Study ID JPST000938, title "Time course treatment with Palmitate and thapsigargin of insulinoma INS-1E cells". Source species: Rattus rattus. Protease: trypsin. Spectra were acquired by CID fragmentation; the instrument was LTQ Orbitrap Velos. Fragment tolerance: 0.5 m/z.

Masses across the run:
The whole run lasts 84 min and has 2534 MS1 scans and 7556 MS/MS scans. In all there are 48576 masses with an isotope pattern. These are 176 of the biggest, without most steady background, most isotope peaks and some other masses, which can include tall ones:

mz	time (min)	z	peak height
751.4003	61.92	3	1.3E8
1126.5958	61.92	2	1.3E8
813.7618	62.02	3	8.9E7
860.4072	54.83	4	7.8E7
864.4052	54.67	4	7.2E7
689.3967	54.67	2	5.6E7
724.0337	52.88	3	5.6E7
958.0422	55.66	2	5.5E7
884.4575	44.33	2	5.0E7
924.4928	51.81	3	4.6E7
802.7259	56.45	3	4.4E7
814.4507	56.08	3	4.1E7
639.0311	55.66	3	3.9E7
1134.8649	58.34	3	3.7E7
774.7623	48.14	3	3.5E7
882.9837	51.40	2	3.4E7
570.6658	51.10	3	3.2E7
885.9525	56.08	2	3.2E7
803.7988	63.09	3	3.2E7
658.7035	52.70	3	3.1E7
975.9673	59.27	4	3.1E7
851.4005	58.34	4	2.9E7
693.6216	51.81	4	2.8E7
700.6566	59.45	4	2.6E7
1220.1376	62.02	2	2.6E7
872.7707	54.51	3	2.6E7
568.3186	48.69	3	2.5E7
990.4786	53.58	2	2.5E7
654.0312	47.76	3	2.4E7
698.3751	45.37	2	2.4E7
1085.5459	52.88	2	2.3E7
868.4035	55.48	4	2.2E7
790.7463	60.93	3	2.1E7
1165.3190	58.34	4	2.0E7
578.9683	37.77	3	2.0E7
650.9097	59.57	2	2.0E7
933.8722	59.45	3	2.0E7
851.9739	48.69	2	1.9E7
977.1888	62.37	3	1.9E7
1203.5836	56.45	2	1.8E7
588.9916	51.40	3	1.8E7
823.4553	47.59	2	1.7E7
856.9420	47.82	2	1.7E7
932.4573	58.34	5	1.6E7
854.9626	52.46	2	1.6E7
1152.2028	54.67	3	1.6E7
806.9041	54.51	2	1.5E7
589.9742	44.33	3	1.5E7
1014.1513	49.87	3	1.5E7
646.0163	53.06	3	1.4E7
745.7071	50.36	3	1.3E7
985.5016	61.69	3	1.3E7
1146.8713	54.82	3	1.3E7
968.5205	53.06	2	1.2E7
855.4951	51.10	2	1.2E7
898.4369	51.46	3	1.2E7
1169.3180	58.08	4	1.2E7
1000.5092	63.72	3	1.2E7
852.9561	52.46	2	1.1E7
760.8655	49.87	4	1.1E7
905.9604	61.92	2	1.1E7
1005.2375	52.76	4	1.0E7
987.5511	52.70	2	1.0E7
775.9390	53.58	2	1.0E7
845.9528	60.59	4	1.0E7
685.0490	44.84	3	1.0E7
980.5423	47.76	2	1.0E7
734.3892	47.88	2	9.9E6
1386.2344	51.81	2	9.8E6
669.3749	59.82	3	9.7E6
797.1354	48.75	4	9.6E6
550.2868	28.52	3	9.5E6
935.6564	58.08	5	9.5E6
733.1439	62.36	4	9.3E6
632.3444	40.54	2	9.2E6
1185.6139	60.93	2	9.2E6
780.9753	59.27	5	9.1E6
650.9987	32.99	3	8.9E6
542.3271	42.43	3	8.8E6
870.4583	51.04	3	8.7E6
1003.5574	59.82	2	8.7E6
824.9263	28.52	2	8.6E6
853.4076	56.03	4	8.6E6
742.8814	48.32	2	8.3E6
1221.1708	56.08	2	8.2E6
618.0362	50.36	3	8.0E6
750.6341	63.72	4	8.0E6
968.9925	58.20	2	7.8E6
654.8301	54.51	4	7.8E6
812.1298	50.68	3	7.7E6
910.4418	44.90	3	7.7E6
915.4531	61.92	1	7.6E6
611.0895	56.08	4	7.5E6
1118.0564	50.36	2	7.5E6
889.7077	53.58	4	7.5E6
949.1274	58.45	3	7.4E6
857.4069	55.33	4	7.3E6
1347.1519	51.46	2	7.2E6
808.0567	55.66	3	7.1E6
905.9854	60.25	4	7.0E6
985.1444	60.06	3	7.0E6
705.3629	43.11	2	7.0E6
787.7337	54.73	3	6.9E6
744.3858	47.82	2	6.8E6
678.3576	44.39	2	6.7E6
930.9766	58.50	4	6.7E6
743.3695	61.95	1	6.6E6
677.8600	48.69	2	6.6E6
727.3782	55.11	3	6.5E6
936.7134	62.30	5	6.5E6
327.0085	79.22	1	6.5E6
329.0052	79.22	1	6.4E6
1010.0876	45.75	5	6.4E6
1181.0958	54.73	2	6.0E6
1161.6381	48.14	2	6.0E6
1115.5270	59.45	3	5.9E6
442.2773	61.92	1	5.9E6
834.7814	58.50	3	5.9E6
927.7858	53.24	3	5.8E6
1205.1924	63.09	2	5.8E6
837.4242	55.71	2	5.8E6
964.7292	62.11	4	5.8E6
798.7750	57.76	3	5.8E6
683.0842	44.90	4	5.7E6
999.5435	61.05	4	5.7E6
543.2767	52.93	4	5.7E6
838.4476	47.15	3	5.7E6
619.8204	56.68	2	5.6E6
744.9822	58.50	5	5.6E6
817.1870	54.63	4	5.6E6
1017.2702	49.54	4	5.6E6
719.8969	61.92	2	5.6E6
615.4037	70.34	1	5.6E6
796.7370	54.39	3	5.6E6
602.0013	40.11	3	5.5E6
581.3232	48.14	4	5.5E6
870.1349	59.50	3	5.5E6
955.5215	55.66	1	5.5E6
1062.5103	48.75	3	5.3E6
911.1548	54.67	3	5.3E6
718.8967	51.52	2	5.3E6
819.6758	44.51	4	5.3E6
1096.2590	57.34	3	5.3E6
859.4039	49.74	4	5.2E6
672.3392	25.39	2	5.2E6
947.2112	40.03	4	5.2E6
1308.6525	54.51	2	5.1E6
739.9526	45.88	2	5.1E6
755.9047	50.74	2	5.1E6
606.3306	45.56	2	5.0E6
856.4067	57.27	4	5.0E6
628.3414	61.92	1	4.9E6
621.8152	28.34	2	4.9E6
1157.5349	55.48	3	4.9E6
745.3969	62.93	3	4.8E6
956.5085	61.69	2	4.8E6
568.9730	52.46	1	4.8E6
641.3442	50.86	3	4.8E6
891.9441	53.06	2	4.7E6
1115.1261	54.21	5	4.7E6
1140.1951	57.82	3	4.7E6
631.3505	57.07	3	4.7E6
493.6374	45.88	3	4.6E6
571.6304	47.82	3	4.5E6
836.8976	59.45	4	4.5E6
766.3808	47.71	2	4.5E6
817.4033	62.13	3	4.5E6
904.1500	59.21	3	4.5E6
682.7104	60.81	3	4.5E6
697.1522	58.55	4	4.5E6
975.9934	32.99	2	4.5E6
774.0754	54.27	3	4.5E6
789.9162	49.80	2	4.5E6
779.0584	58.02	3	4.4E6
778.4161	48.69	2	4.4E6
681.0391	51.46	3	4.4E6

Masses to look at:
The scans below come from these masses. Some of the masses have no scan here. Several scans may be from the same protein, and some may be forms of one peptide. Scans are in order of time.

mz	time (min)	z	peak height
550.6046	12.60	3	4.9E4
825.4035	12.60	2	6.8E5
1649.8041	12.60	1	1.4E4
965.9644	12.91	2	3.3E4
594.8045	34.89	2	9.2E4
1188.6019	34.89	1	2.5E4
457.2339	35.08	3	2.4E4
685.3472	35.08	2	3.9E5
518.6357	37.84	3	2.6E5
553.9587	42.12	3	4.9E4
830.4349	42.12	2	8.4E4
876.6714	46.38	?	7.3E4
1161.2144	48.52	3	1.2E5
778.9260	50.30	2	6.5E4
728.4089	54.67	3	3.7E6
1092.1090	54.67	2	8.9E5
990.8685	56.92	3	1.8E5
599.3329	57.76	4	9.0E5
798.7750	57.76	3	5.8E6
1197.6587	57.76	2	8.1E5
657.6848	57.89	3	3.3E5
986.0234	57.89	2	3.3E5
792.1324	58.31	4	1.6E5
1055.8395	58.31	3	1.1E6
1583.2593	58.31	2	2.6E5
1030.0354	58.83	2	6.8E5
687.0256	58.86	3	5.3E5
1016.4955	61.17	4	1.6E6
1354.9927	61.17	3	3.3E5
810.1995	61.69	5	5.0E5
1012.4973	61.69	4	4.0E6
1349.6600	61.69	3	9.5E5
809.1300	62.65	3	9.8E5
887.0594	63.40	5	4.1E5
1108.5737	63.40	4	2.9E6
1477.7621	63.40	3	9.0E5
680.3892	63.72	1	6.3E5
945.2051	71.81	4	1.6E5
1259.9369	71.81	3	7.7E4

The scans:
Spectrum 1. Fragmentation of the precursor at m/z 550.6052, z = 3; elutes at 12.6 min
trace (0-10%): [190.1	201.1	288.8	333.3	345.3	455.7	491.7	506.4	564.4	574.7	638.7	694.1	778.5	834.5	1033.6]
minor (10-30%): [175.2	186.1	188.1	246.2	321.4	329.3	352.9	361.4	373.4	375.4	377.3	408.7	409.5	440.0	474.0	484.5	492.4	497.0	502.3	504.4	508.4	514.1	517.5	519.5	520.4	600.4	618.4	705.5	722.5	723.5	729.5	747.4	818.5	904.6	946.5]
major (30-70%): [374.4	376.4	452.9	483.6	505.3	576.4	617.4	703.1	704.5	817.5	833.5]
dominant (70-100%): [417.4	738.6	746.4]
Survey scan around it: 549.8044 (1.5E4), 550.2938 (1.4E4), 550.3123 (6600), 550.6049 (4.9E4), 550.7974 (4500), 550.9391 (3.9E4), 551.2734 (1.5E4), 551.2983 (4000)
Ions assigned:
175.2 → y1
246.2 → y2
374.4 → y3
502.3 → y4
617.4 → y5
746.4 → y6
817.5 → y7
409.5 → y7++
946.5 → y8
474.0 → y8++
376.4 → b1
505.3 → b2
576.4 → b3
704.5 → b4
833.5 → b5
904.6 → b6
452.9 → b6++
1033.6 → b7
517.5 → b7++
703.1 → b10++
738.6 → b11++
600.4 → y5-NH3
508.4 → b7-H2O++
694.1 → b10-H2O++
506.4 → b2 isotope
618.4 → y5 isotope
705.5 → b4 isotope
747.4 → y6 isotope
818.5 → y7 isotope
834.5 → b5 isotope
Hits:
1. (itraq8)-AEAQEAEDQQAR (0.99)
Source protein: ProSAAS (Pcsk1n, Q9QXU9, Rattus norvegicus)

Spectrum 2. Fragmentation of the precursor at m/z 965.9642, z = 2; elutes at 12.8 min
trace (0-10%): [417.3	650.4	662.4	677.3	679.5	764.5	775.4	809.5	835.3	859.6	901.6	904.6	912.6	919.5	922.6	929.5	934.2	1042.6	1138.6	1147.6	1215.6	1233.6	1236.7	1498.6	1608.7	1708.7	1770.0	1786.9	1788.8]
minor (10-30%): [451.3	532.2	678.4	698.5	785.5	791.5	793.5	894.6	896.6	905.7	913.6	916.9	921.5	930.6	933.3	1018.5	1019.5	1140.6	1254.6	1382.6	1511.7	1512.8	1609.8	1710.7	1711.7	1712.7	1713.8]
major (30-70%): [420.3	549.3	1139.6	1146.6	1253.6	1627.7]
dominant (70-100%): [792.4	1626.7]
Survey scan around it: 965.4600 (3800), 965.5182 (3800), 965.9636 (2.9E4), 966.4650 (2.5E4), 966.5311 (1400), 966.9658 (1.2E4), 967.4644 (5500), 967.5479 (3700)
Ions assigned:
451.3 → y1
698.5 → y3
785.5 → y4
913.6 → y5
1042.6 → y6
1139.6 → y7
1253.6 → y8
1382.6 → y9
1511.7 → y10
420.3 → b1
549.3 → b2
678.4 → b3
792.4 → b4
1018.5 → b6
1146.6 → b7
1233.6 → b8
1236.7 → y8-NH3
775.4 → b4-NH3
1215.6 → b8-H2O
650.4 → a3
764.5 → a4
679.5 → b3 isotope
793.5 → b4 isotope
1019.5 → b6 isotope
1140.6 → y7 isotope
1147.6 → b7 isotope
1254.6 → y8 isotope
1512.8 → y10 isotope
Hits:
1. (itraq8)-DEENPEQSSC(cam)K(itraq8) (0.99)
Source protein: Nibrin (Nbn, Q9JIL9, Rattus norvegicus)

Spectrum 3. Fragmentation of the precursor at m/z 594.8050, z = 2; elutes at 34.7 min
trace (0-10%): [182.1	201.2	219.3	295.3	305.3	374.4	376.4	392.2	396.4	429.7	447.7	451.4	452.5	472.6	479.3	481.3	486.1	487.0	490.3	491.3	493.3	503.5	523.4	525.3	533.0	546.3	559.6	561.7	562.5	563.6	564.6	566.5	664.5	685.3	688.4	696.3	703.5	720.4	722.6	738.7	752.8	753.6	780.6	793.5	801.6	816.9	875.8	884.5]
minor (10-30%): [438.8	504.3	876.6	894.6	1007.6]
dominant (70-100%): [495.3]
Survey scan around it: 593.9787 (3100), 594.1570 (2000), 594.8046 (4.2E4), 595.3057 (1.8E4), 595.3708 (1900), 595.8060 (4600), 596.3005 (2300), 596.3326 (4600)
Ions assigned:
295.3 → y2
664.5 → b4
793.5 → b5
894.6 → b6
1007.6 → b7
876.6 → b6-H2O
451.4 → a2
Hits:
1. (itraq8)-SSNAETLY (0.99)
Source protein: Proteasome activator complex subunit 3 (Psme3, F7EVD4, Rattus norvegicus)

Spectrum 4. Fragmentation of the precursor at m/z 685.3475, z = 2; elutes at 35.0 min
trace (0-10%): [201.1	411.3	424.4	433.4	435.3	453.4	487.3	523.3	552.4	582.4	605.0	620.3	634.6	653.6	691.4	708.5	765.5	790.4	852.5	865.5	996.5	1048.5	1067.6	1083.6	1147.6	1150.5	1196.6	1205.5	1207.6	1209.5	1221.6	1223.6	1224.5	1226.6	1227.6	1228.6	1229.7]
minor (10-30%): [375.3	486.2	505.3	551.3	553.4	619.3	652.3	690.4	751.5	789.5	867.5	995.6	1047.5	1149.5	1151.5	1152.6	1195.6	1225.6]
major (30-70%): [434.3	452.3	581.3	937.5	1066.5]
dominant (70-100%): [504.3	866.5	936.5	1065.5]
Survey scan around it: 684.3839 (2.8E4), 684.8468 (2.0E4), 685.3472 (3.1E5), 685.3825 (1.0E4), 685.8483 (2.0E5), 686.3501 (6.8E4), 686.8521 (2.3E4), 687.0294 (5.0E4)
Ions assigned:
375.3 → y3
504.3 → y4
619.3 → y5
690.4 → y6
789.5 → y7
936.5 → y8
434.3 → b1
581.3 → b2
751.5 → b4
866.5 → b5
995.6 → b6
1195.6 → b8
486.2 → y4-H2O
553.4 → a2
652.3 → a3
435.3 → b1 isotope
505.3 → y4 isotope
582.4 → b2 isotope
620.3 → y5 isotope
691.4 → y6 isotope
790.4 → y7 isotope
867.5 → b5 isotope
937.5 → y8 isotope
996.5 → b6 isotope
1196.6 → b8 isotope
Hits:
1. (itraq8)-EFVADEAER (0.99)
Source protein: Ribosomal protein S6 kinase (Rps6ka5, D3ZY17, Rattus norvegicus)

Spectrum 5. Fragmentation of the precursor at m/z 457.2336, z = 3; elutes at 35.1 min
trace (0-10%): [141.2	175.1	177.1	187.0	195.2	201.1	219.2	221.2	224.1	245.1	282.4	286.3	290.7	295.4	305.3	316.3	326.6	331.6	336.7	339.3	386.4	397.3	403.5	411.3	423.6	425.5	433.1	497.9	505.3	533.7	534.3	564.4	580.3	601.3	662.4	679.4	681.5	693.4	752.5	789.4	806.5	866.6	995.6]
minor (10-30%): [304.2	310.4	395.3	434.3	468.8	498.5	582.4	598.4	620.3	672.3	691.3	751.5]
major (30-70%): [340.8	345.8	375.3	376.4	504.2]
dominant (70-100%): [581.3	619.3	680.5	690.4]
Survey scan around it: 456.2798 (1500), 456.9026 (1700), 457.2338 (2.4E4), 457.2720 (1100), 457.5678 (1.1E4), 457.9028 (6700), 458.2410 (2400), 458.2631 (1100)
The same neutral mass as scan 4, at another charge and at about the same time. The peaks in common include that scan's b4, b5, b6, y3, y4, y5, y6 and y7.
Ions assigned:
175.1 → y1
304.2 → y2
375.3 → y3
504.2 → y4
619.3 → y5
310.4 → y5++
690.4 → y6
345.8 → y6++
789.4 → y7
395.3 → y7++
468.8 → y8++
434.3 → b1
581.3 → b2
680.5 → b3
340.8 → b3++
751.5 → b4
376.4 → b4++
866.6 → b5
995.6 → b6
498.5 → b6++
598.4 → b8++
601.3 → y5-H2O
672.3 → y6-H2O
336.7 → y6-H2O++
662.4 → b3-H2O
505.3 → y4 isotope
582.4 → b2 isotope
620.3 → y5 isotope
681.5 → b3 isotope
691.3 → y6 isotope
752.5 → b4 isotope
Hits:
1. (itraq8)-EFVADEAER (0.99)
Source protein: Ribosomal protein S6 kinase (Rps6ka5, D3ZY17, Rattus norvegicus)

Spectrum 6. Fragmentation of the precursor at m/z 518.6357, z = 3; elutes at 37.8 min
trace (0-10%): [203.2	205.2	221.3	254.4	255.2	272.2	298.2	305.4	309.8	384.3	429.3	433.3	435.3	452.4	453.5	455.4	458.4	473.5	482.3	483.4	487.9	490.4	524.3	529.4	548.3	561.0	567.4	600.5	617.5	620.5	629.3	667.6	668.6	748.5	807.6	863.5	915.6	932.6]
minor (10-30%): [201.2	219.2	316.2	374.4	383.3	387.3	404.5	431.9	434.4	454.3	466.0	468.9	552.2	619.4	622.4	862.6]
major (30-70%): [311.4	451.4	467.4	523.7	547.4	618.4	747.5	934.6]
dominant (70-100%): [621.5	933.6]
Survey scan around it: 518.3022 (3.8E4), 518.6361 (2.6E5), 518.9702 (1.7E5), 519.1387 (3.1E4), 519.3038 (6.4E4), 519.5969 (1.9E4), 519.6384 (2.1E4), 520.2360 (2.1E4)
Ions assigned:
451.4 → y1
807.6 → y5
404.5 → y5++
468.9 → y6++
561.0 → y8++
434.4 → b1
547.4 → b2
618.4 → b3
747.5 → b4
374.4 → b4++
453.5 → b6++
433.3 → y1-H2O
529.4 → b2-H2O
600.5 → b3-H2O
435.3 → b1 isotope
452.4 → y1 isotope
548.3 → b2 isotope
619.4 → b3 isotope
748.5 → b4 isotope
Hits:
1. (itraq8)-ELAETGPTK(itraq8) (0.75)
Source protein: Thyroglobulin (Tg, G5ENA7, Rattus norvegicus), if the peptide is right

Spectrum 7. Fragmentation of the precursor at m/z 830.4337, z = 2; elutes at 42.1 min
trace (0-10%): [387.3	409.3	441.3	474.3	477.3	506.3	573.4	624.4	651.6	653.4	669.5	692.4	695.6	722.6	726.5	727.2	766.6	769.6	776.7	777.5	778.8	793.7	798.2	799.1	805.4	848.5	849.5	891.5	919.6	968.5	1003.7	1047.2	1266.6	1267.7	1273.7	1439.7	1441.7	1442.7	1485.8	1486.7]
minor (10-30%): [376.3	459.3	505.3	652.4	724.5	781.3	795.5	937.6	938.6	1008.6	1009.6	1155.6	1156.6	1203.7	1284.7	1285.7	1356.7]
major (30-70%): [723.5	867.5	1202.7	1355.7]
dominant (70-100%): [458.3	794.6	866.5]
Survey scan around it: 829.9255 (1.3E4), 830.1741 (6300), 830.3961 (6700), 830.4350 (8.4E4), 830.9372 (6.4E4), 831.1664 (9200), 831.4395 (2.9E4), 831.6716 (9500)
Ions assigned:
387.3 → y3
458.3 → y4
573.4 → y5
769.6 → y7
866.5 → y8
937.6 → y9
1008.6 → y10
1155.6 → y11
1284.7 → y12
376.3 → b1
505.3 → b2
652.4 → b3
723.5 → b4
794.6 → b5
891.5 → b6
1202.7 → b9
1273.7 → b10
1485.8 → b12
441.3 → y4-NH3
848.5 → y8-H2O
919.6 → y9-H2O
1266.6 → y12-H2O
777.5 → b5-NH3
477.3 → a2
624.4 → a3
695.6 → a4
766.6 → a5
459.3 → y4 isotope
506.3 → b2 isotope
653.4 → b3 isotope
724.5 → b4 isotope
795.5 → b5 isotope
867.5 → y8 isotope
938.6 → y9 isotope
1009.6 → y10 isotope
1156.6 → y11 isotope
1203.7 → b9 isotope
1285.7 → y12 isotope
1486.7 → b12 isotope
Hits:
1. (itraq8)-AEFAAPPVDAPDR (0.99)
Source protein: Exosome complex component RRP43 (Exosc8, A6JVC8, Rattus norvegicus)

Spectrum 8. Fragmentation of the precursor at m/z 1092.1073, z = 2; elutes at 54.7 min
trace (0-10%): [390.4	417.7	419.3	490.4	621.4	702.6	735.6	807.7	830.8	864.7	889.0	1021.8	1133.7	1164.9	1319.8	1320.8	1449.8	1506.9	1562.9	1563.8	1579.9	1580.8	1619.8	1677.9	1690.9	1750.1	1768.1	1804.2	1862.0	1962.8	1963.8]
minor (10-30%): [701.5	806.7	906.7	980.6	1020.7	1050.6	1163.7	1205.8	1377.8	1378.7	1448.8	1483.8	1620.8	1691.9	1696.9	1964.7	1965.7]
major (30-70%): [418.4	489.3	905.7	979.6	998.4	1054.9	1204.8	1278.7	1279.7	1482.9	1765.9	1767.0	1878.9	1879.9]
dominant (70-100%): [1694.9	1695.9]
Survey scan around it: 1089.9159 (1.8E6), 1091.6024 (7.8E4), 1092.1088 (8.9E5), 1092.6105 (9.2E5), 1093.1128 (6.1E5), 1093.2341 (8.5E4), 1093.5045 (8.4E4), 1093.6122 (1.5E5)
Ions assigned:
621.4 → y3
735.6 → y4
806.7 → y5
905.7 → y6
1020.7 → y7
1133.7 → y8
1204.8 → y9
1319.8 → y10
1482.9 → y11
1694.9 → y13
1765.9 → y14
418.4 → b1
489.3 → b2
701.5 → b4
864.7 → b5
979.6 → b6
1050.6 → b7
1163.7 → b8
1278.7 → b9
1377.8 → b10
1448.8 → b11
1562.9 → b12
998.4 → b13++
1054.9 → b14++
1579.9 → y12-H2O
1580.8 → y12-NH3
1677.9 → y13-NH3
390.4 → a1
419.3 → b1 isotope
490.4 → b2 isotope
702.6 → b4 isotope
807.7 → y5 isotope
906.7 → y6 isotope
980.6 → b6 isotope
1021.8 → y7 isotope
1164.9 → b8 isotope
1205.8 → y9 isotope
1279.7 → b9 isotope
1320.8 → y10 isotope
1378.7 → b10 isotope
1449.8 → b11 isotope
1483.8 → y11 isotope
1563.8 → b12 isotope
1695.9 → y13 isotope
1767.0 → y14 isotope
Hits:
1. (itraq8)-LAPDYDALDVANK(itraq8)IG (0.99)
Source protein: Large ribosomal subunit protein uL23 (Rpl23a, P62752, Rattus norvegicus)

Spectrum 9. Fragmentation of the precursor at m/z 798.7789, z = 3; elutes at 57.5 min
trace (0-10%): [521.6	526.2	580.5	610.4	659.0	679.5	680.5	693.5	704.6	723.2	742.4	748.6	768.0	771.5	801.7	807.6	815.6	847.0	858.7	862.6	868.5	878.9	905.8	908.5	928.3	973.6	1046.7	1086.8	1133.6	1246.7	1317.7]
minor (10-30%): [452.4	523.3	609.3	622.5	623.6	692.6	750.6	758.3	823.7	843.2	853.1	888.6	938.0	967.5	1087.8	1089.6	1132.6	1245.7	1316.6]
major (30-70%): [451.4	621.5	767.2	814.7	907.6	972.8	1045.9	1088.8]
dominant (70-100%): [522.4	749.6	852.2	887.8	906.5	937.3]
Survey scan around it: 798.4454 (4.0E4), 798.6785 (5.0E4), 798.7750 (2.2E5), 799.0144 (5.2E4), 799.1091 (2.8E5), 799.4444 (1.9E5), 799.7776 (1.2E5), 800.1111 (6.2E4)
Ions assigned:
451.4 → y1
522.4 → y2
621.5 → y3
692.6 → y4
749.6 → y5
862.6 → y6
807.6 → b4
906.5 → b5
1132.6 → b7
1245.7 → b8
1316.6 → b9
659.0 → b9++
767.2 → b11++
823.7 → b12++
852.2 → b13++
887.8 → b14++
937.3 → b15++
972.8 → b16++
814.7 → b12-H2O++
843.2 → b13-H2O++
452.4 → y1 isotope
523.3 → y2 isotope
622.5 → y3 isotope
693.5 → y4 isotope
750.6 → y5 isotope
907.6 → b5 isotope
1133.6 → b7 isotope
1246.7 → b8 isotope
1317.7 → b9 isotope
Hits:
1. (itraq8)-DLNC(cam)VPEIADTLGAVAK(itraq8) (0.99)
Source protein: Protein arginine N-methyltransferase 5 (Prmt5, A6KGU5, Rattus norvegicus)

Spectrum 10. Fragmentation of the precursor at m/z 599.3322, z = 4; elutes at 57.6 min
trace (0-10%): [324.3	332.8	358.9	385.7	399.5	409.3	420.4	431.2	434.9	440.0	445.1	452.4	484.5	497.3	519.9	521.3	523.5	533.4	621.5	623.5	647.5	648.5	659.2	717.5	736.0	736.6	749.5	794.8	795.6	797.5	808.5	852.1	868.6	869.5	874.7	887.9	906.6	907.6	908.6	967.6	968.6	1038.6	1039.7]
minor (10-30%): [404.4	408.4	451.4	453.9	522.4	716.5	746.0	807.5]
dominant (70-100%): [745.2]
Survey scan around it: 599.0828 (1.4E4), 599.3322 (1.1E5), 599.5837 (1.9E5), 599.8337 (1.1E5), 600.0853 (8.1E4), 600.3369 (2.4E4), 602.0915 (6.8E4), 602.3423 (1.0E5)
The same neutral mass as scan 9, in a different charge state and at about the same time. Shared peaks include scan 9's b4, b5, y1, y2 and y3.
Ions assigned:
451.4 → y1
522.4 → y2
621.5 → y3
745.2 → y12++
794.8 → y13++
420.4 → b1
533.4 → b2
647.5 → b3
807.5 → b4
404.4 → b4++
906.6 → b5
453.9 → b5++
716.5 → b10++
452.4 → y1 isotope
523.5 → y2 isotope
648.5 → b3 isotope
808.5 → b4 isotope
907.6 → b5 isotope
Hits:
1. (itraq8)-DLNC(cam)VPEIADTLGAVAK(itraq8) (0.99)
Source protein: Protein arginine N-methyltransferase 5 (Prmt5, A6KGU5, Rattus norvegicus)

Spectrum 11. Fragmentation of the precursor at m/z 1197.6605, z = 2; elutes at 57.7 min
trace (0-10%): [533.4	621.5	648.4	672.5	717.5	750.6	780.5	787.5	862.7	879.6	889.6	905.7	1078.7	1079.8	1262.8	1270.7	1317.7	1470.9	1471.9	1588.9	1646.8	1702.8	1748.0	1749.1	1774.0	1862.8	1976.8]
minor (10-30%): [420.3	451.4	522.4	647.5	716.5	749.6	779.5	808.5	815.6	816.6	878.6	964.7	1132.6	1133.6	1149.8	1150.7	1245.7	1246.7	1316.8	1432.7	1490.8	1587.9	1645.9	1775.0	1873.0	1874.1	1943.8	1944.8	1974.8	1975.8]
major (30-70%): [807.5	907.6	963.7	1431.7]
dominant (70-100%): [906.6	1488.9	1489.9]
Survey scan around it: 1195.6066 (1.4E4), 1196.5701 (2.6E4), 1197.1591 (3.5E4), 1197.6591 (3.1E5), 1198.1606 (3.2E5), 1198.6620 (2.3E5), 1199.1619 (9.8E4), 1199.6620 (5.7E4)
The same neutral mass as scan 10, at another charge and at about the same time. Shared peaks include scan 10's b1, b2, b3, b4, b5, y1, y2 and y3.
Ions assigned:
451.4 → y1
522.4 → y2
621.5 → y3
749.6 → y5
862.7 → y6
963.7 → y7
1078.7 → y8
1149.8 → y9
1262.8 → y10
1488.9 → y12
1587.9 → y13
1748.0 → y14
420.3 → b1
533.4 → b2
647.5 → b3
807.5 → b4
906.6 → b5
1132.6 → b7
1245.7 → b8
1316.8 → b9
1431.7 → b10
1645.9 → b12
1702.8 → b13
1774.0 → b14
1873.0 → b15
1470.9 → y12-H2O
1471.9 → y12-NH3
889.6 → b5-NH3
779.5 → a4
878.6 → a5
648.4 → b3 isotope
750.6 → y5 isotope
808.5 → b4 isotope
907.6 → b5 isotope
964.7 → y7 isotope
1079.8 → y8 isotope
1133.6 → b7 isotope
1150.7 → y9 isotope
1246.7 → b8 isotope
1317.7 → b9 isotope
1432.7 → b10 isotope
1489.9 → y12 isotope
1588.9 → y13 isotope
1646.8 → b12 isotope
1749.1 → y14 isotope
1775.0 → b14 isotope
1874.1 → b15 isotope
Hits:
1. (itraq8)-DLNC(cam)VPEIADTLGAVAK(itraq8) (0.99)
Source protein: Protein arginine N-methyltransferase 5 (Prmt5, A6KGU5, Rattus norvegicus)

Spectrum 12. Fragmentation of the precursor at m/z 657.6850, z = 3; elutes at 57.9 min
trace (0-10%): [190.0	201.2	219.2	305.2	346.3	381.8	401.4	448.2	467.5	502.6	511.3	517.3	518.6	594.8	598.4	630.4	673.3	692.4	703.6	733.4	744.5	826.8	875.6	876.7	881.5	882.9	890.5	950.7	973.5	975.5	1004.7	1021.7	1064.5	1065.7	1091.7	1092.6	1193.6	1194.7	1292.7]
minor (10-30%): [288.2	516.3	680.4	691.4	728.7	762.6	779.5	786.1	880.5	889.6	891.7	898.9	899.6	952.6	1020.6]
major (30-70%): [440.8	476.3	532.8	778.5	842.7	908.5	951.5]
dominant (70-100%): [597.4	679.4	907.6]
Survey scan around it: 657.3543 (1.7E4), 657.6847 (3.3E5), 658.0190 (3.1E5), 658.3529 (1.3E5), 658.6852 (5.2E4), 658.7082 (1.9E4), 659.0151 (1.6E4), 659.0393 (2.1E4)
Ions assigned:
288.2 → y2
401.4 → y3
201.2 → y3++
516.3 → y4
679.4 → y5
1064.5 → y8
532.8 → y8++
907.6 → b4
1292.7 → b7
728.7 → b8++
786.1 → b9++
842.7 → b10++
898.9 → b11++
630.4 → b2-NH3
889.6 → b4-H2O
517.3 → y4 isotope
680.4 → y5 isotope
908.5 → b4 isotope
1065.7 → y8 isotope
Hits:
1. (itraq8)-RWFIQQEM(diox)DLLR (0.90)
Source protein: DNA primase large subunit (Prim2, O89044, Rattus norvegicus)

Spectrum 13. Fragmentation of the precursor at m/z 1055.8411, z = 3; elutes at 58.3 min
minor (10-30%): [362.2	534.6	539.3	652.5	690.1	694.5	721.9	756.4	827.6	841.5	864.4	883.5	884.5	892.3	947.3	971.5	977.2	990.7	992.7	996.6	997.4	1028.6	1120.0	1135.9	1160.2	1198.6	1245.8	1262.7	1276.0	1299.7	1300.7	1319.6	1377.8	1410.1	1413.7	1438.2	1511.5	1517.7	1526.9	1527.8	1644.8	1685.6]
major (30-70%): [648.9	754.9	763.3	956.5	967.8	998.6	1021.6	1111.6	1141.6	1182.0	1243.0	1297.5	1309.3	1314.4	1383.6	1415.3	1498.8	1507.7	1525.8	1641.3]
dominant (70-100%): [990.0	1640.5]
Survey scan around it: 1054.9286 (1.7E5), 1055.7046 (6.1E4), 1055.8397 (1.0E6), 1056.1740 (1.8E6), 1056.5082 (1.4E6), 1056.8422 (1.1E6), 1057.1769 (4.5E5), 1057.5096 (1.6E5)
Ions assigned:
1141.6 → y8
1198.6 → y9
1299.7 → y10
1525.8 → y12
763.3 → y12++
977.2 → y16++
362.2 → b1
694.5 → b4
841.5 → b5
956.5 → b6
1413.7 → b10
539.3 → y3-NH3
1300.7 → y10 isotope
Hits:
1. (itraq8)-GAFNFDQETVINPETGEQIQSW(diox)YR (0.85)
Source protein: Dipeptidyl peptidase 3 (Dpp3, O55096, Rattus norvegicus)

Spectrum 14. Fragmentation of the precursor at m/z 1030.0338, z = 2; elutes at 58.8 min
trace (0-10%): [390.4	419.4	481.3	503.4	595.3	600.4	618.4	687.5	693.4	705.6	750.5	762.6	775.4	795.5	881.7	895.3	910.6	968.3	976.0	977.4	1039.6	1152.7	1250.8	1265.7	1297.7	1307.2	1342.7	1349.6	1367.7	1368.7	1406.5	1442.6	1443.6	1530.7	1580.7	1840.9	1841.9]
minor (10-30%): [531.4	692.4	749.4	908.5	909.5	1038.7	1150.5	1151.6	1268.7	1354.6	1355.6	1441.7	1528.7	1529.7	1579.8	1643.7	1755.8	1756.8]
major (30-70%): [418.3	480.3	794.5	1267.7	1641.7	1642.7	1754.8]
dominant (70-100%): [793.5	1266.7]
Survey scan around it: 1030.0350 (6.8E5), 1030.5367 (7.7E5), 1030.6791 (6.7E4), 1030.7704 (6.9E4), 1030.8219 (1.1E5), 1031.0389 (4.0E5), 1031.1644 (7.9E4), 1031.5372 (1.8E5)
Ions assigned:
480.3 → y4
595.3 → y5
692.4 → y6
793.5 → y7
908.5 → y8
1150.5 → y10
1297.7 → y11
1354.6 → y12
1441.7 → y13
1528.7 → y14
1641.7 → y15
418.3 → b1
531.4 → b2
618.4 → b3
705.6 → b4
762.6 → b5
909.5 → b6
1038.7 → b7
1151.6 → b8
1266.7 → b9
1367.7 → b10
1579.8 → b12
775.4 → y7-H2O
600.4 → b3-H2O
687.5 → b4-H2O
1349.6 → b10-H2O
390.4 → a1
503.4 → a2
881.7 → a6
419.4 → b1 isotope
481.3 → y4 isotope
693.4 → y6 isotope
794.5 → y7 isotope
910.6 → b6 isotope
1039.6 → b7 isotope
1152.7 → b8 isotope
1267.7 → b9 isotope
1368.7 → b10 isotope
1442.6 → y13 isotope
1529.7 → y14 isotope
1580.7 → b12 isotope
1642.7 → y15 isotope
Hits:
1. (itraq8)-LLSSGFEIDTPDTFGR (0.99)
Source protein: Ankyrin repeat domain 44 (Ankrd44, A0ABK0LPV5, Rattus norvegicus)

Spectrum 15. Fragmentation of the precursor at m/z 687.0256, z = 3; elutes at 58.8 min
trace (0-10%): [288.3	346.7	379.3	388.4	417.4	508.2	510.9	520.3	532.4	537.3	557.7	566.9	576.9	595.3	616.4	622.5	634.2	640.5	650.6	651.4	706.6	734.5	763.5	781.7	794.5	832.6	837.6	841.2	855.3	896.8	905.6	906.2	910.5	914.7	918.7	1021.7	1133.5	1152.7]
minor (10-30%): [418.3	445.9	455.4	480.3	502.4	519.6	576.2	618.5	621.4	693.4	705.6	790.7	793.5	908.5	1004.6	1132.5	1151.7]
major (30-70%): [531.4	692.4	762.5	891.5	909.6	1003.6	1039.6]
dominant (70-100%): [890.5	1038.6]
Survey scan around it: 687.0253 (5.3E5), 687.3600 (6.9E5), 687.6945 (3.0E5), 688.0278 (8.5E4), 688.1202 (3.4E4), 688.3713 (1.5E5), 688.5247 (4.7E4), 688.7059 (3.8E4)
Same neutral mass as scan 14, at another charge and at about the same time. Shared peaks include that scan's b6, b7, b8, y4, y5, y6, y7 and y8.
Ions assigned:
379.3 → y3
480.3 → y4
595.3 → y5
692.4 → y6
346.7 → y6++
793.5 → y7
908.5 → y8
418.3 → b1
531.4 → b2
618.5 → b3
705.6 → b4
762.5 → b5
909.6 → b6
1038.6 → b7
1151.7 → b8
634.2 → b9++
790.7 → b12++
914.7 → b14++
445.9 → y8-H2O++
502.4 → y9-H2O++
1132.5 → y10-H2O
905.6 → b14-H2O++
734.5 → a5
576.2 → y10++ or b8++
532.4 → b2 isotope
693.4 → y6 isotope
706.6 → b4 isotope
763.5 → b5 isotope
794.5 → y7 isotope
910.5 → b6 isotope
1039.6 → b7 isotope
1152.7 → b8 isotope
Hits:
1. (itraq8)-LLSSGFEIDTPDTFGR (0.99)
Source protein: Ankyrin repeat domain 44 (Ankrd44, A0ABK0LPV5, Rattus norvegicus)

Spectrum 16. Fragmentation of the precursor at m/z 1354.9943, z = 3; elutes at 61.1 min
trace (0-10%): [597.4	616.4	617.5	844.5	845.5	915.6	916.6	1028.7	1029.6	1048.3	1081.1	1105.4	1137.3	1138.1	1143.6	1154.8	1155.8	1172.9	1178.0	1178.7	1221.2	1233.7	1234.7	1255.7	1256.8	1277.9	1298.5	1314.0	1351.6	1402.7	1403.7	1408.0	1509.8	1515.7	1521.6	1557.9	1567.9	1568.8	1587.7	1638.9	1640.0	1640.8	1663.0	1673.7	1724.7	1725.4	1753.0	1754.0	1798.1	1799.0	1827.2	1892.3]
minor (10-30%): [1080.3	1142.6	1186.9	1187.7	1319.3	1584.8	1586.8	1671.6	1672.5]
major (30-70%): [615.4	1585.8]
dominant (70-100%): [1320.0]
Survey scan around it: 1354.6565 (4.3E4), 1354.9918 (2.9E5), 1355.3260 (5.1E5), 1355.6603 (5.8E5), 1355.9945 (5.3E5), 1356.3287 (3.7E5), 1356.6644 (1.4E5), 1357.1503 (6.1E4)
Ions assigned:
615.4 → y5
844.5 → y7
915.6 → y8
1028.7 → y9
1142.6 → y10
1255.7 → y11
1402.7 → y12
1515.7 → y13
1233.7 → b5
1638.9 → b8
1753.0 → b9
597.4 → y5-H2O
616.4 → y5 isotope
845.5 → y7 isotope
916.6 → y8 isotope
1143.6 → y10 isotope
1234.7 → b5 isotope
1256.8 → y11 isotope
1403.7 → y12 isotope
1640.0 → b8 isotope
1754.0 → b9 isotope
Hits:
1. (itraq8)-FFK(itraq8)SDFEENGSM(diox)DNVC(cam)LFLNLANDPTIER (0.35)
Source protein: V-type proton ATPase subunit B, brain isoform (Atp6v1b2, P62815, Rattus norvegicus), if the peptide is right

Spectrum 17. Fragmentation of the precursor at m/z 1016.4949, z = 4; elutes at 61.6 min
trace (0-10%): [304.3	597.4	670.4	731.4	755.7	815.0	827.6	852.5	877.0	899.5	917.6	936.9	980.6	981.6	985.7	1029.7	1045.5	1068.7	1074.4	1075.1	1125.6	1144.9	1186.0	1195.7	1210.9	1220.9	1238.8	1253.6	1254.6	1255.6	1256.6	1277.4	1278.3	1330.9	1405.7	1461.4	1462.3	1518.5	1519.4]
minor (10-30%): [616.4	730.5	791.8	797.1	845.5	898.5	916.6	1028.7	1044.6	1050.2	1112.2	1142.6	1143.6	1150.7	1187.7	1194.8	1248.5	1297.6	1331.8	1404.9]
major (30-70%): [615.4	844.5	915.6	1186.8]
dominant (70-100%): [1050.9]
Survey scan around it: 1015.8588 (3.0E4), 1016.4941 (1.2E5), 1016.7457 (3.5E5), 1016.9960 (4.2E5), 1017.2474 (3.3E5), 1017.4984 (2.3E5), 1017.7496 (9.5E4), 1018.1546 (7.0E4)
Ions assigned:
304.3 → y2
615.4 → y5
730.5 → y6
844.5 → y7
915.6 → y8
1028.7 → y9
1142.6 → y10
1277.4 → y22++
755.7 → b7++
877.0 → b9++
1194.8 → b15++
1404.9 → b18++
1461.4 → b19++
1518.5 → b20++
597.4 → y5-H2O
827.6 → y7-NH3
898.5 → y8-NH3
1125.6 → y10-NH3
1075.1 → y18-H2O++
616.4 → y5 isotope
731.4 → y6 isotope
845.5 → y7 isotope
899.5 → y8-NH3 isotope
916.6 → y8 isotope
1029.7 → y9 isotope
1143.6 → y10 isotope
Hits:
1. (itraq8)-FFK(itraq8)SDFEENGSM(diox)DNVC(cam)LFLNLANDPTIER (0.35)
Source protein: V-type proton ATPase subunit B, brain isoform (Atp6v1b2, P62815, Rattus norvegicus), if the peptide is right

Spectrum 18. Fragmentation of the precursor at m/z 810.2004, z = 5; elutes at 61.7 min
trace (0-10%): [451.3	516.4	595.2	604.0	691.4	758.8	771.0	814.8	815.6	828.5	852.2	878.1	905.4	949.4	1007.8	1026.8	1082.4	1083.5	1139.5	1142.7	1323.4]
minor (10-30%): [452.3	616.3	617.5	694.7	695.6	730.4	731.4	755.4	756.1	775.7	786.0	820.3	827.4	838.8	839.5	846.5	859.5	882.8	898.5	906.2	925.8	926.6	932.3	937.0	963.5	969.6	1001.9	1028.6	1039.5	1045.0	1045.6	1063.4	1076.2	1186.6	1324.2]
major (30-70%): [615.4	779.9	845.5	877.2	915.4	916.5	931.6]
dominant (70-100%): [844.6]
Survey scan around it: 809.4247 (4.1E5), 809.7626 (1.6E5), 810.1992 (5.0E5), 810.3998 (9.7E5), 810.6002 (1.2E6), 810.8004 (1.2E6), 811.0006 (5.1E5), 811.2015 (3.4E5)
Ions assigned:
615.4 → y5
730.4 → y6
844.6 → y7
915.4 → y8
1028.6 → y9
1142.7 → y10
838.8 → y14++
1076.2 → y18++
452.3 → b1
516.4 → b3++
617.5 → b5++
755.4 → b7++
877.2 → b9++
1186.6 → b15++
1323.4 → b17++
827.4 → y7-NH3
616.3 → y5 isotope
731.4 → y6 isotope
828.5 → y7-NH3 isotope
845.5 → y7 isotope
916.5 → y8 isotope
Hits:
1. (itraq8)-FFK(itraq8)SDFEENGSM(ox)DNVC(cam)LFLNLANDPTIER (0.99)
Source protein: V-type proton ATPase subunit B, brain isoform (Atp6v1b2, P62815, Rattus norvegicus)

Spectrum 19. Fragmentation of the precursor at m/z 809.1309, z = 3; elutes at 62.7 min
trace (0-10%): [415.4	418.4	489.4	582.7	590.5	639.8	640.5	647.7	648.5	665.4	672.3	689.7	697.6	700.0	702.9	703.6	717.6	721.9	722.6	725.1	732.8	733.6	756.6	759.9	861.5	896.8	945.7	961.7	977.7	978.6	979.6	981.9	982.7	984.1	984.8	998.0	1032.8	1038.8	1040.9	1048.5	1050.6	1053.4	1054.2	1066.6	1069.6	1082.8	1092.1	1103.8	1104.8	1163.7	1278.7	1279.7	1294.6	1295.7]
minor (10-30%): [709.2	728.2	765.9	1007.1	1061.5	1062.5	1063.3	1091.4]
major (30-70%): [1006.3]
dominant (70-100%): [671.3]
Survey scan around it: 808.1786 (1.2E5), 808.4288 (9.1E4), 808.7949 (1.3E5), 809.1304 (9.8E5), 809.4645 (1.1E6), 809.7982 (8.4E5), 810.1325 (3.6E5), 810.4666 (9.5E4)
Ions assigned:
415.4 → y4
961.7 → y6
1032.8 → y7
418.4 → b1
489.4 → b2
717.6 → b4
1066.6 → b7
1294.6 → b9
1006.3 → b13++
1062.5 → b14++
1091.4 → b15++
1048.5 → b7-H2O
671.3 → y10-H2O++ or b13+++
1295.7 → b9 isotope
Hits:
1. (itraq8)-LAP(ox)DYDALDVANK(itraq8)IGII (0.40)
Source protein: Large ribosomal subunit protein uL23 (Rpl23a, P62752, Rattus norvegicus), if the peptide is right

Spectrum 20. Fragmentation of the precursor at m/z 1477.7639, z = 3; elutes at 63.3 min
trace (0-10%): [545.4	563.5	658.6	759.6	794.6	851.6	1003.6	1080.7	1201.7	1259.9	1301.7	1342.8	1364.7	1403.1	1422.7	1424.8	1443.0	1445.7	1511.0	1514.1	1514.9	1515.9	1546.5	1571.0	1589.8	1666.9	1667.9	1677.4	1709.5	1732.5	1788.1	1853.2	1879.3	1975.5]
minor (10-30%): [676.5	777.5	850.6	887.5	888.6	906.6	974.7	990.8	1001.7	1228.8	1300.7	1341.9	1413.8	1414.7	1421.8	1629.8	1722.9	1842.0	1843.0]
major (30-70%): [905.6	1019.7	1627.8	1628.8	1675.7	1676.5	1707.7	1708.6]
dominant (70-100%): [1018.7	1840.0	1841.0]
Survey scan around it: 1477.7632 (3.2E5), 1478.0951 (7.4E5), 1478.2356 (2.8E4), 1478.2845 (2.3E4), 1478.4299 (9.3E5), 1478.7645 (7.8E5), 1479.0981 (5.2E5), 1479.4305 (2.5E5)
Ions assigned:
850.6 → y7
1080.7 → y9
1413.8 → y12
1514.9 → y13
1627.8 → y14
1840.0 → y16
1421.8 → y25++
1707.7 → y30++
563.5 → b3
676.5 → b4
777.5 → b5
905.6 → b6
1018.7 → b7
1228.8 → b9
1341.9 → b10
1443.0 → b11
1589.8 → b12
1403.1 → b23++
545.4 → b3-H2O
658.6 → b4-H2O
759.6 → b5-H2O
887.5 → b6-H2O
1001.7 → b7-NH3
1424.8 → b11-H2O
851.6 → y7 isotope
906.6 → b6 isotope
1019.7 → b7 isotope
1342.8 → b10 isotope
1414.7 → y12 isotope
1515.9 → y13 isotope
1628.8 → y14 isotope
1841.0 → y16 isotope
Hits:
1. (itraq8)-NGSITQIPILTM(ox)PNDDITHPIPDLTGYITEGQIYVDR (0.90)
Source protein: V-type proton ATPase subunit B, brain isoform (Atp6v1b2, P62815, Rattus norvegicus)

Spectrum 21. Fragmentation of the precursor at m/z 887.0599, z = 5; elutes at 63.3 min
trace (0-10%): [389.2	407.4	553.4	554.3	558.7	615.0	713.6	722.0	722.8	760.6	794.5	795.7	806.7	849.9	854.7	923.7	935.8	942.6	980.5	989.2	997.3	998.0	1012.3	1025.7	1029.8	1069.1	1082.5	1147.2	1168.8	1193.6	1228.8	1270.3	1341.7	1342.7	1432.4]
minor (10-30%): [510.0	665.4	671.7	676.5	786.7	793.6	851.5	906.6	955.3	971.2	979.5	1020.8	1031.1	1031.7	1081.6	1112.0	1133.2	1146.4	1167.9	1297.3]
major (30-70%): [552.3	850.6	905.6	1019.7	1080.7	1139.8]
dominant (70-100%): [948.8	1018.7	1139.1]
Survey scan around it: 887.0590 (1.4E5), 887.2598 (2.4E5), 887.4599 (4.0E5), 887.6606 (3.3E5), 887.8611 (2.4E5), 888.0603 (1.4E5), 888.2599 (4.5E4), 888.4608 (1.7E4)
Same neutral mass as scan 20, in a different charge state and at about the same time. The peaks in common include that scan's b4, b6, b7, b9, b10, y7 and y9.
Ions assigned:
389.2 → y3
552.3 → y4
665.4 → y5
793.6 → y6
850.6 → y7
979.5 → y8
1080.7 → y9
1193.6 → y10
1025.7 → y18++
997.3 → y26+++
1031.1 → y27+++
1139.1 → y30+++
676.5 → b4
905.6 → b6
1018.7 → b7
510.0 → b7++
1228.8 → b9
1341.7 → b10
671.7 → b10++
722.0 → b11++
553.4 → y4 isotope
794.5 → y6 isotope
851.5 → y7 isotope
906.6 → b6 isotope
980.5 → y8 isotope
1019.7 → b7 isotope
1081.6 → y9 isotope
Hits:
1. (itraq8)-NGSITQIPILTM(ox)PNDDITHPIPDLTGYITEGQIYVDR (0.90)
Source protein: V-type proton ATPase subunit B, brain isoform (Atp6v1b2, P62815, Rattus norvegicus)

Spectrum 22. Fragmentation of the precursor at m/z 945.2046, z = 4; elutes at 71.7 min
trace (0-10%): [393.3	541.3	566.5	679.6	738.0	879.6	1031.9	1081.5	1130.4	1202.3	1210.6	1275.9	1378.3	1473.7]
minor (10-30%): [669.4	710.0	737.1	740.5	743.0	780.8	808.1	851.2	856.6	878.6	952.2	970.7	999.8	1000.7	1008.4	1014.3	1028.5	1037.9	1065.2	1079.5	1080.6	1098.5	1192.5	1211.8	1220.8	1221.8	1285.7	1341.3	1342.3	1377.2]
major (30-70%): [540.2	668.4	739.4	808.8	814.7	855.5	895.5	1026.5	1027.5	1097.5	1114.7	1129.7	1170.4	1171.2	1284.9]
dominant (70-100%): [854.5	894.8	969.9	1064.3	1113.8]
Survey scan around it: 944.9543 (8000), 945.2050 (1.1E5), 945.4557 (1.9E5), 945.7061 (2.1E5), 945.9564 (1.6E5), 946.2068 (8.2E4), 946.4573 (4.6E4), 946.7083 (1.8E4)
Ions assigned:
393.3 → y2
540.2 → y3
668.4 → y4
739.4 → y5
854.5 → y6
1026.5 → y8
1097.5 → y9
1210.6 → y10
1129.7 → y28+++
566.5 → b6++
679.6 → b8++
737.1 → b9++
878.6 → b12++
999.8 → b14++
1064.3 → b15++
1113.8 → b16++
1170.4 → b17++
1220.8 → b18++
1284.9 → b19++
1341.3 → b20++
1008.4 → y8-H2O
1079.5 → y9-H2O
1192.5 → y10-H2O
1202.3 → y21-H2O++
1080.6 → y27+++ or y9-NH3
1275.9 → y22++ or b19-H2O++
541.3 → y3 isotope
669.4 → y4 isotope
740.5 → y5 isotope
855.5 → y6 isotope
1027.5 → y8 isotope
1098.5 → y9 isotope
Hits:
1. (itraq8)-SFC(cam)ERFPEDGPELEEVLTQLATADAQFW(diox)R (0.85)
Source protein: Dipeptidyl peptidase 3 (Dpp3, O55096, Rattus norvegicus)

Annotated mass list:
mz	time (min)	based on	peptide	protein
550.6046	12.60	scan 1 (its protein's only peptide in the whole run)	(itraq8)-AEAQEAEDQQAR	Pcsk1n (rests on one peptide)
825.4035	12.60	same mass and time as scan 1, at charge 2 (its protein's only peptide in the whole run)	(itraq8)-AEAQEAEDQQAR	Pcsk1n (rests on one peptide)
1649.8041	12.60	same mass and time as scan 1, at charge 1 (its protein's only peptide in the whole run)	(itraq8)-AEAQEAEDQQAR	Pcsk1n (rests on one peptide)
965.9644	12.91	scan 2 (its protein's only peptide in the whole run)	(itraq8)-DEENPEQSSC(cam)K(itraq8)	Nbn (rests on one peptide)
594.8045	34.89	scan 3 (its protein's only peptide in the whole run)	(itraq8)-SSNAETLY	Psme3 (rests on one peptide)
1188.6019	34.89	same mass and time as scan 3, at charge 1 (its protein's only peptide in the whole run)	(itraq8)-SSNAETLY	Psme3 (rests on one peptide)
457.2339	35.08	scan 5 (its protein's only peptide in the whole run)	(itraq8)-EFVADEAER	Rps6ka5 (rests on one peptide)
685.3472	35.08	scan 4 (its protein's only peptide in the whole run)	(itraq8)-EFVADEAER	Rps6ka5 (rests on one peptide)
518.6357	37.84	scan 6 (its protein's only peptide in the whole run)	(itraq8)-ELAETGPTK(itraq8) (uncertain)	Thyroglobulin (G5ENA7), if the peptide is right (rests on one peptide)
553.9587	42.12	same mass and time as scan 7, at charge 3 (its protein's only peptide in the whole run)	(itraq8)-AEFAAPPVDAPDR	Exosc8 (rests on one peptide)
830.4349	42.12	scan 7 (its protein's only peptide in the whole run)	(itraq8)-AEFAAPPVDAPDR	Exosc8 (rests on one peptide)
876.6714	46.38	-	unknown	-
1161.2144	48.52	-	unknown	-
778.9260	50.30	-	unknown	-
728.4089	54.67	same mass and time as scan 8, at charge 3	(itraq8)-LAPDYDALDVANK(itraq8)IG	Rpl23a
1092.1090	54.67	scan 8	(itraq8)-LAPDYDALDVANK(itraq8)IG	Rpl23a
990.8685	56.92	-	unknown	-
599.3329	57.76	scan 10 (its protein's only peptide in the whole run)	(itraq8)-DLNC(cam)VPEIADTLGAVAK(itraq8)	Prmt5 (rests on one peptide)
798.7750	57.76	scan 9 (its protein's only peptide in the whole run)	(itraq8)-DLNC(cam)VPEIADTLGAVAK(itraq8)	Prmt5 (rests on one peptide)
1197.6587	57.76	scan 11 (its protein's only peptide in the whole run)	(itraq8)-DLNC(cam)VPEIADTLGAVAK(itraq8)	Prmt5 (rests on one peptide)
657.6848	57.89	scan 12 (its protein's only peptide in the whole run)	(itraq8)-RWFIQQEM(diox)DLLR	Prim2 (rests on one peptide)
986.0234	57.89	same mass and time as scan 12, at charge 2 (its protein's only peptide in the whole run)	(itraq8)-RWFIQQEM(diox)DLLR	Prim2 (rests on one peptide)
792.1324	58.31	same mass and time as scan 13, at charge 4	(itraq8)-GAFNFDQETVINPETGEQIQSW(diox)YR	Dpp3
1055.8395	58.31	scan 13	(itraq8)-GAFNFDQETVINPETGEQIQSW(diox)YR	Dpp3
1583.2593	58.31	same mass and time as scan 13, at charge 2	(itraq8)-GAFNFDQETVINPETGEQIQSW(diox)YR	Dpp3
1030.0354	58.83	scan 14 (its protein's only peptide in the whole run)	(itraq8)-LLSSGFEIDTPDTFGR	Ankrd44 (rests on one peptide)
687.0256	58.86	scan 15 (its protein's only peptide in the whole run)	(itraq8)-LLSSGFEIDTPDTFGR	Ankrd44 (rests on one peptide)
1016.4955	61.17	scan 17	(itraq8)-FFK(itraq8)SDFEENGSM(diox)DNVC(cam)LFLNLANDPTIER (only a guess)	Atp6v1b2, if the peptide is right
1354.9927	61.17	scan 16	(itraq8)-FFK(itraq8)SDFEENGSM(diox)DNVC(cam)LFLNLANDPTIER (only a guess)	Atp6v1b2, if the peptide is right
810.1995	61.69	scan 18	(itraq8)-FFK(itraq8)SDFEENGSM(ox)DNVC(cam)LFLNLANDPTIER	Atp6v1b2
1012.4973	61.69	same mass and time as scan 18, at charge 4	(itraq8)-FFK(itraq8)SDFEENGSM(ox)DNVC(cam)LFLNLANDPTIER	Atp6v1b2
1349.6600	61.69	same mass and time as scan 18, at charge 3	(itraq8)-FFK(itraq8)SDFEENGSM(ox)DNVC(cam)LFLNLANDPTIER	Atp6v1b2
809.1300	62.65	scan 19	(itraq8)-LAP(ox)DYDALDVANK(itraq8)IGII (only a guess)	Rpl23a, if the peptide is right
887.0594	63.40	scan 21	(itraq8)-NGSITQIPILTM(ox)PNDDITHPIPDLTGYITEGQIYVDR	Atp6v1b2
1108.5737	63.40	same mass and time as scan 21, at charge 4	(itraq8)-NGSITQIPILTM(ox)PNDDITHPIPDLTGYITEGQIYVDR	Atp6v1b2
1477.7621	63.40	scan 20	(itraq8)-NGSITQIPILTM(ox)PNDDITHPIPDLTGYITEGQIYVDR	Atp6v1b2
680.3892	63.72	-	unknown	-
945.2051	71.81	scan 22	(itraq8)-SFC(cam)ERFPEDGPELEEVLTQLATADAQFW(diox)R	Dpp3
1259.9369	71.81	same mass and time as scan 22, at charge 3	(itraq8)-SFC(cam)ERFPEDGPELEEVLTQLATADAQFW(diox)R	Dpp3

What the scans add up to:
- Scans 13 and 22: 2 peptides of Dipeptidyl peptidase 3 (Dpp3, O55096, Rattus norvegicus). These scans cover residues 467-490 and 699-727 of its 738 residues.
- Scans 18, 20 and 21: 2 peptides of V-type proton ATPase subunit B, brain isoform (Atp6v1b2, P62815, Rattus norvegicus). These scans cover residues 243-271 and 345-381 of its 511 residues. Scans 16 and 17 may belong here too.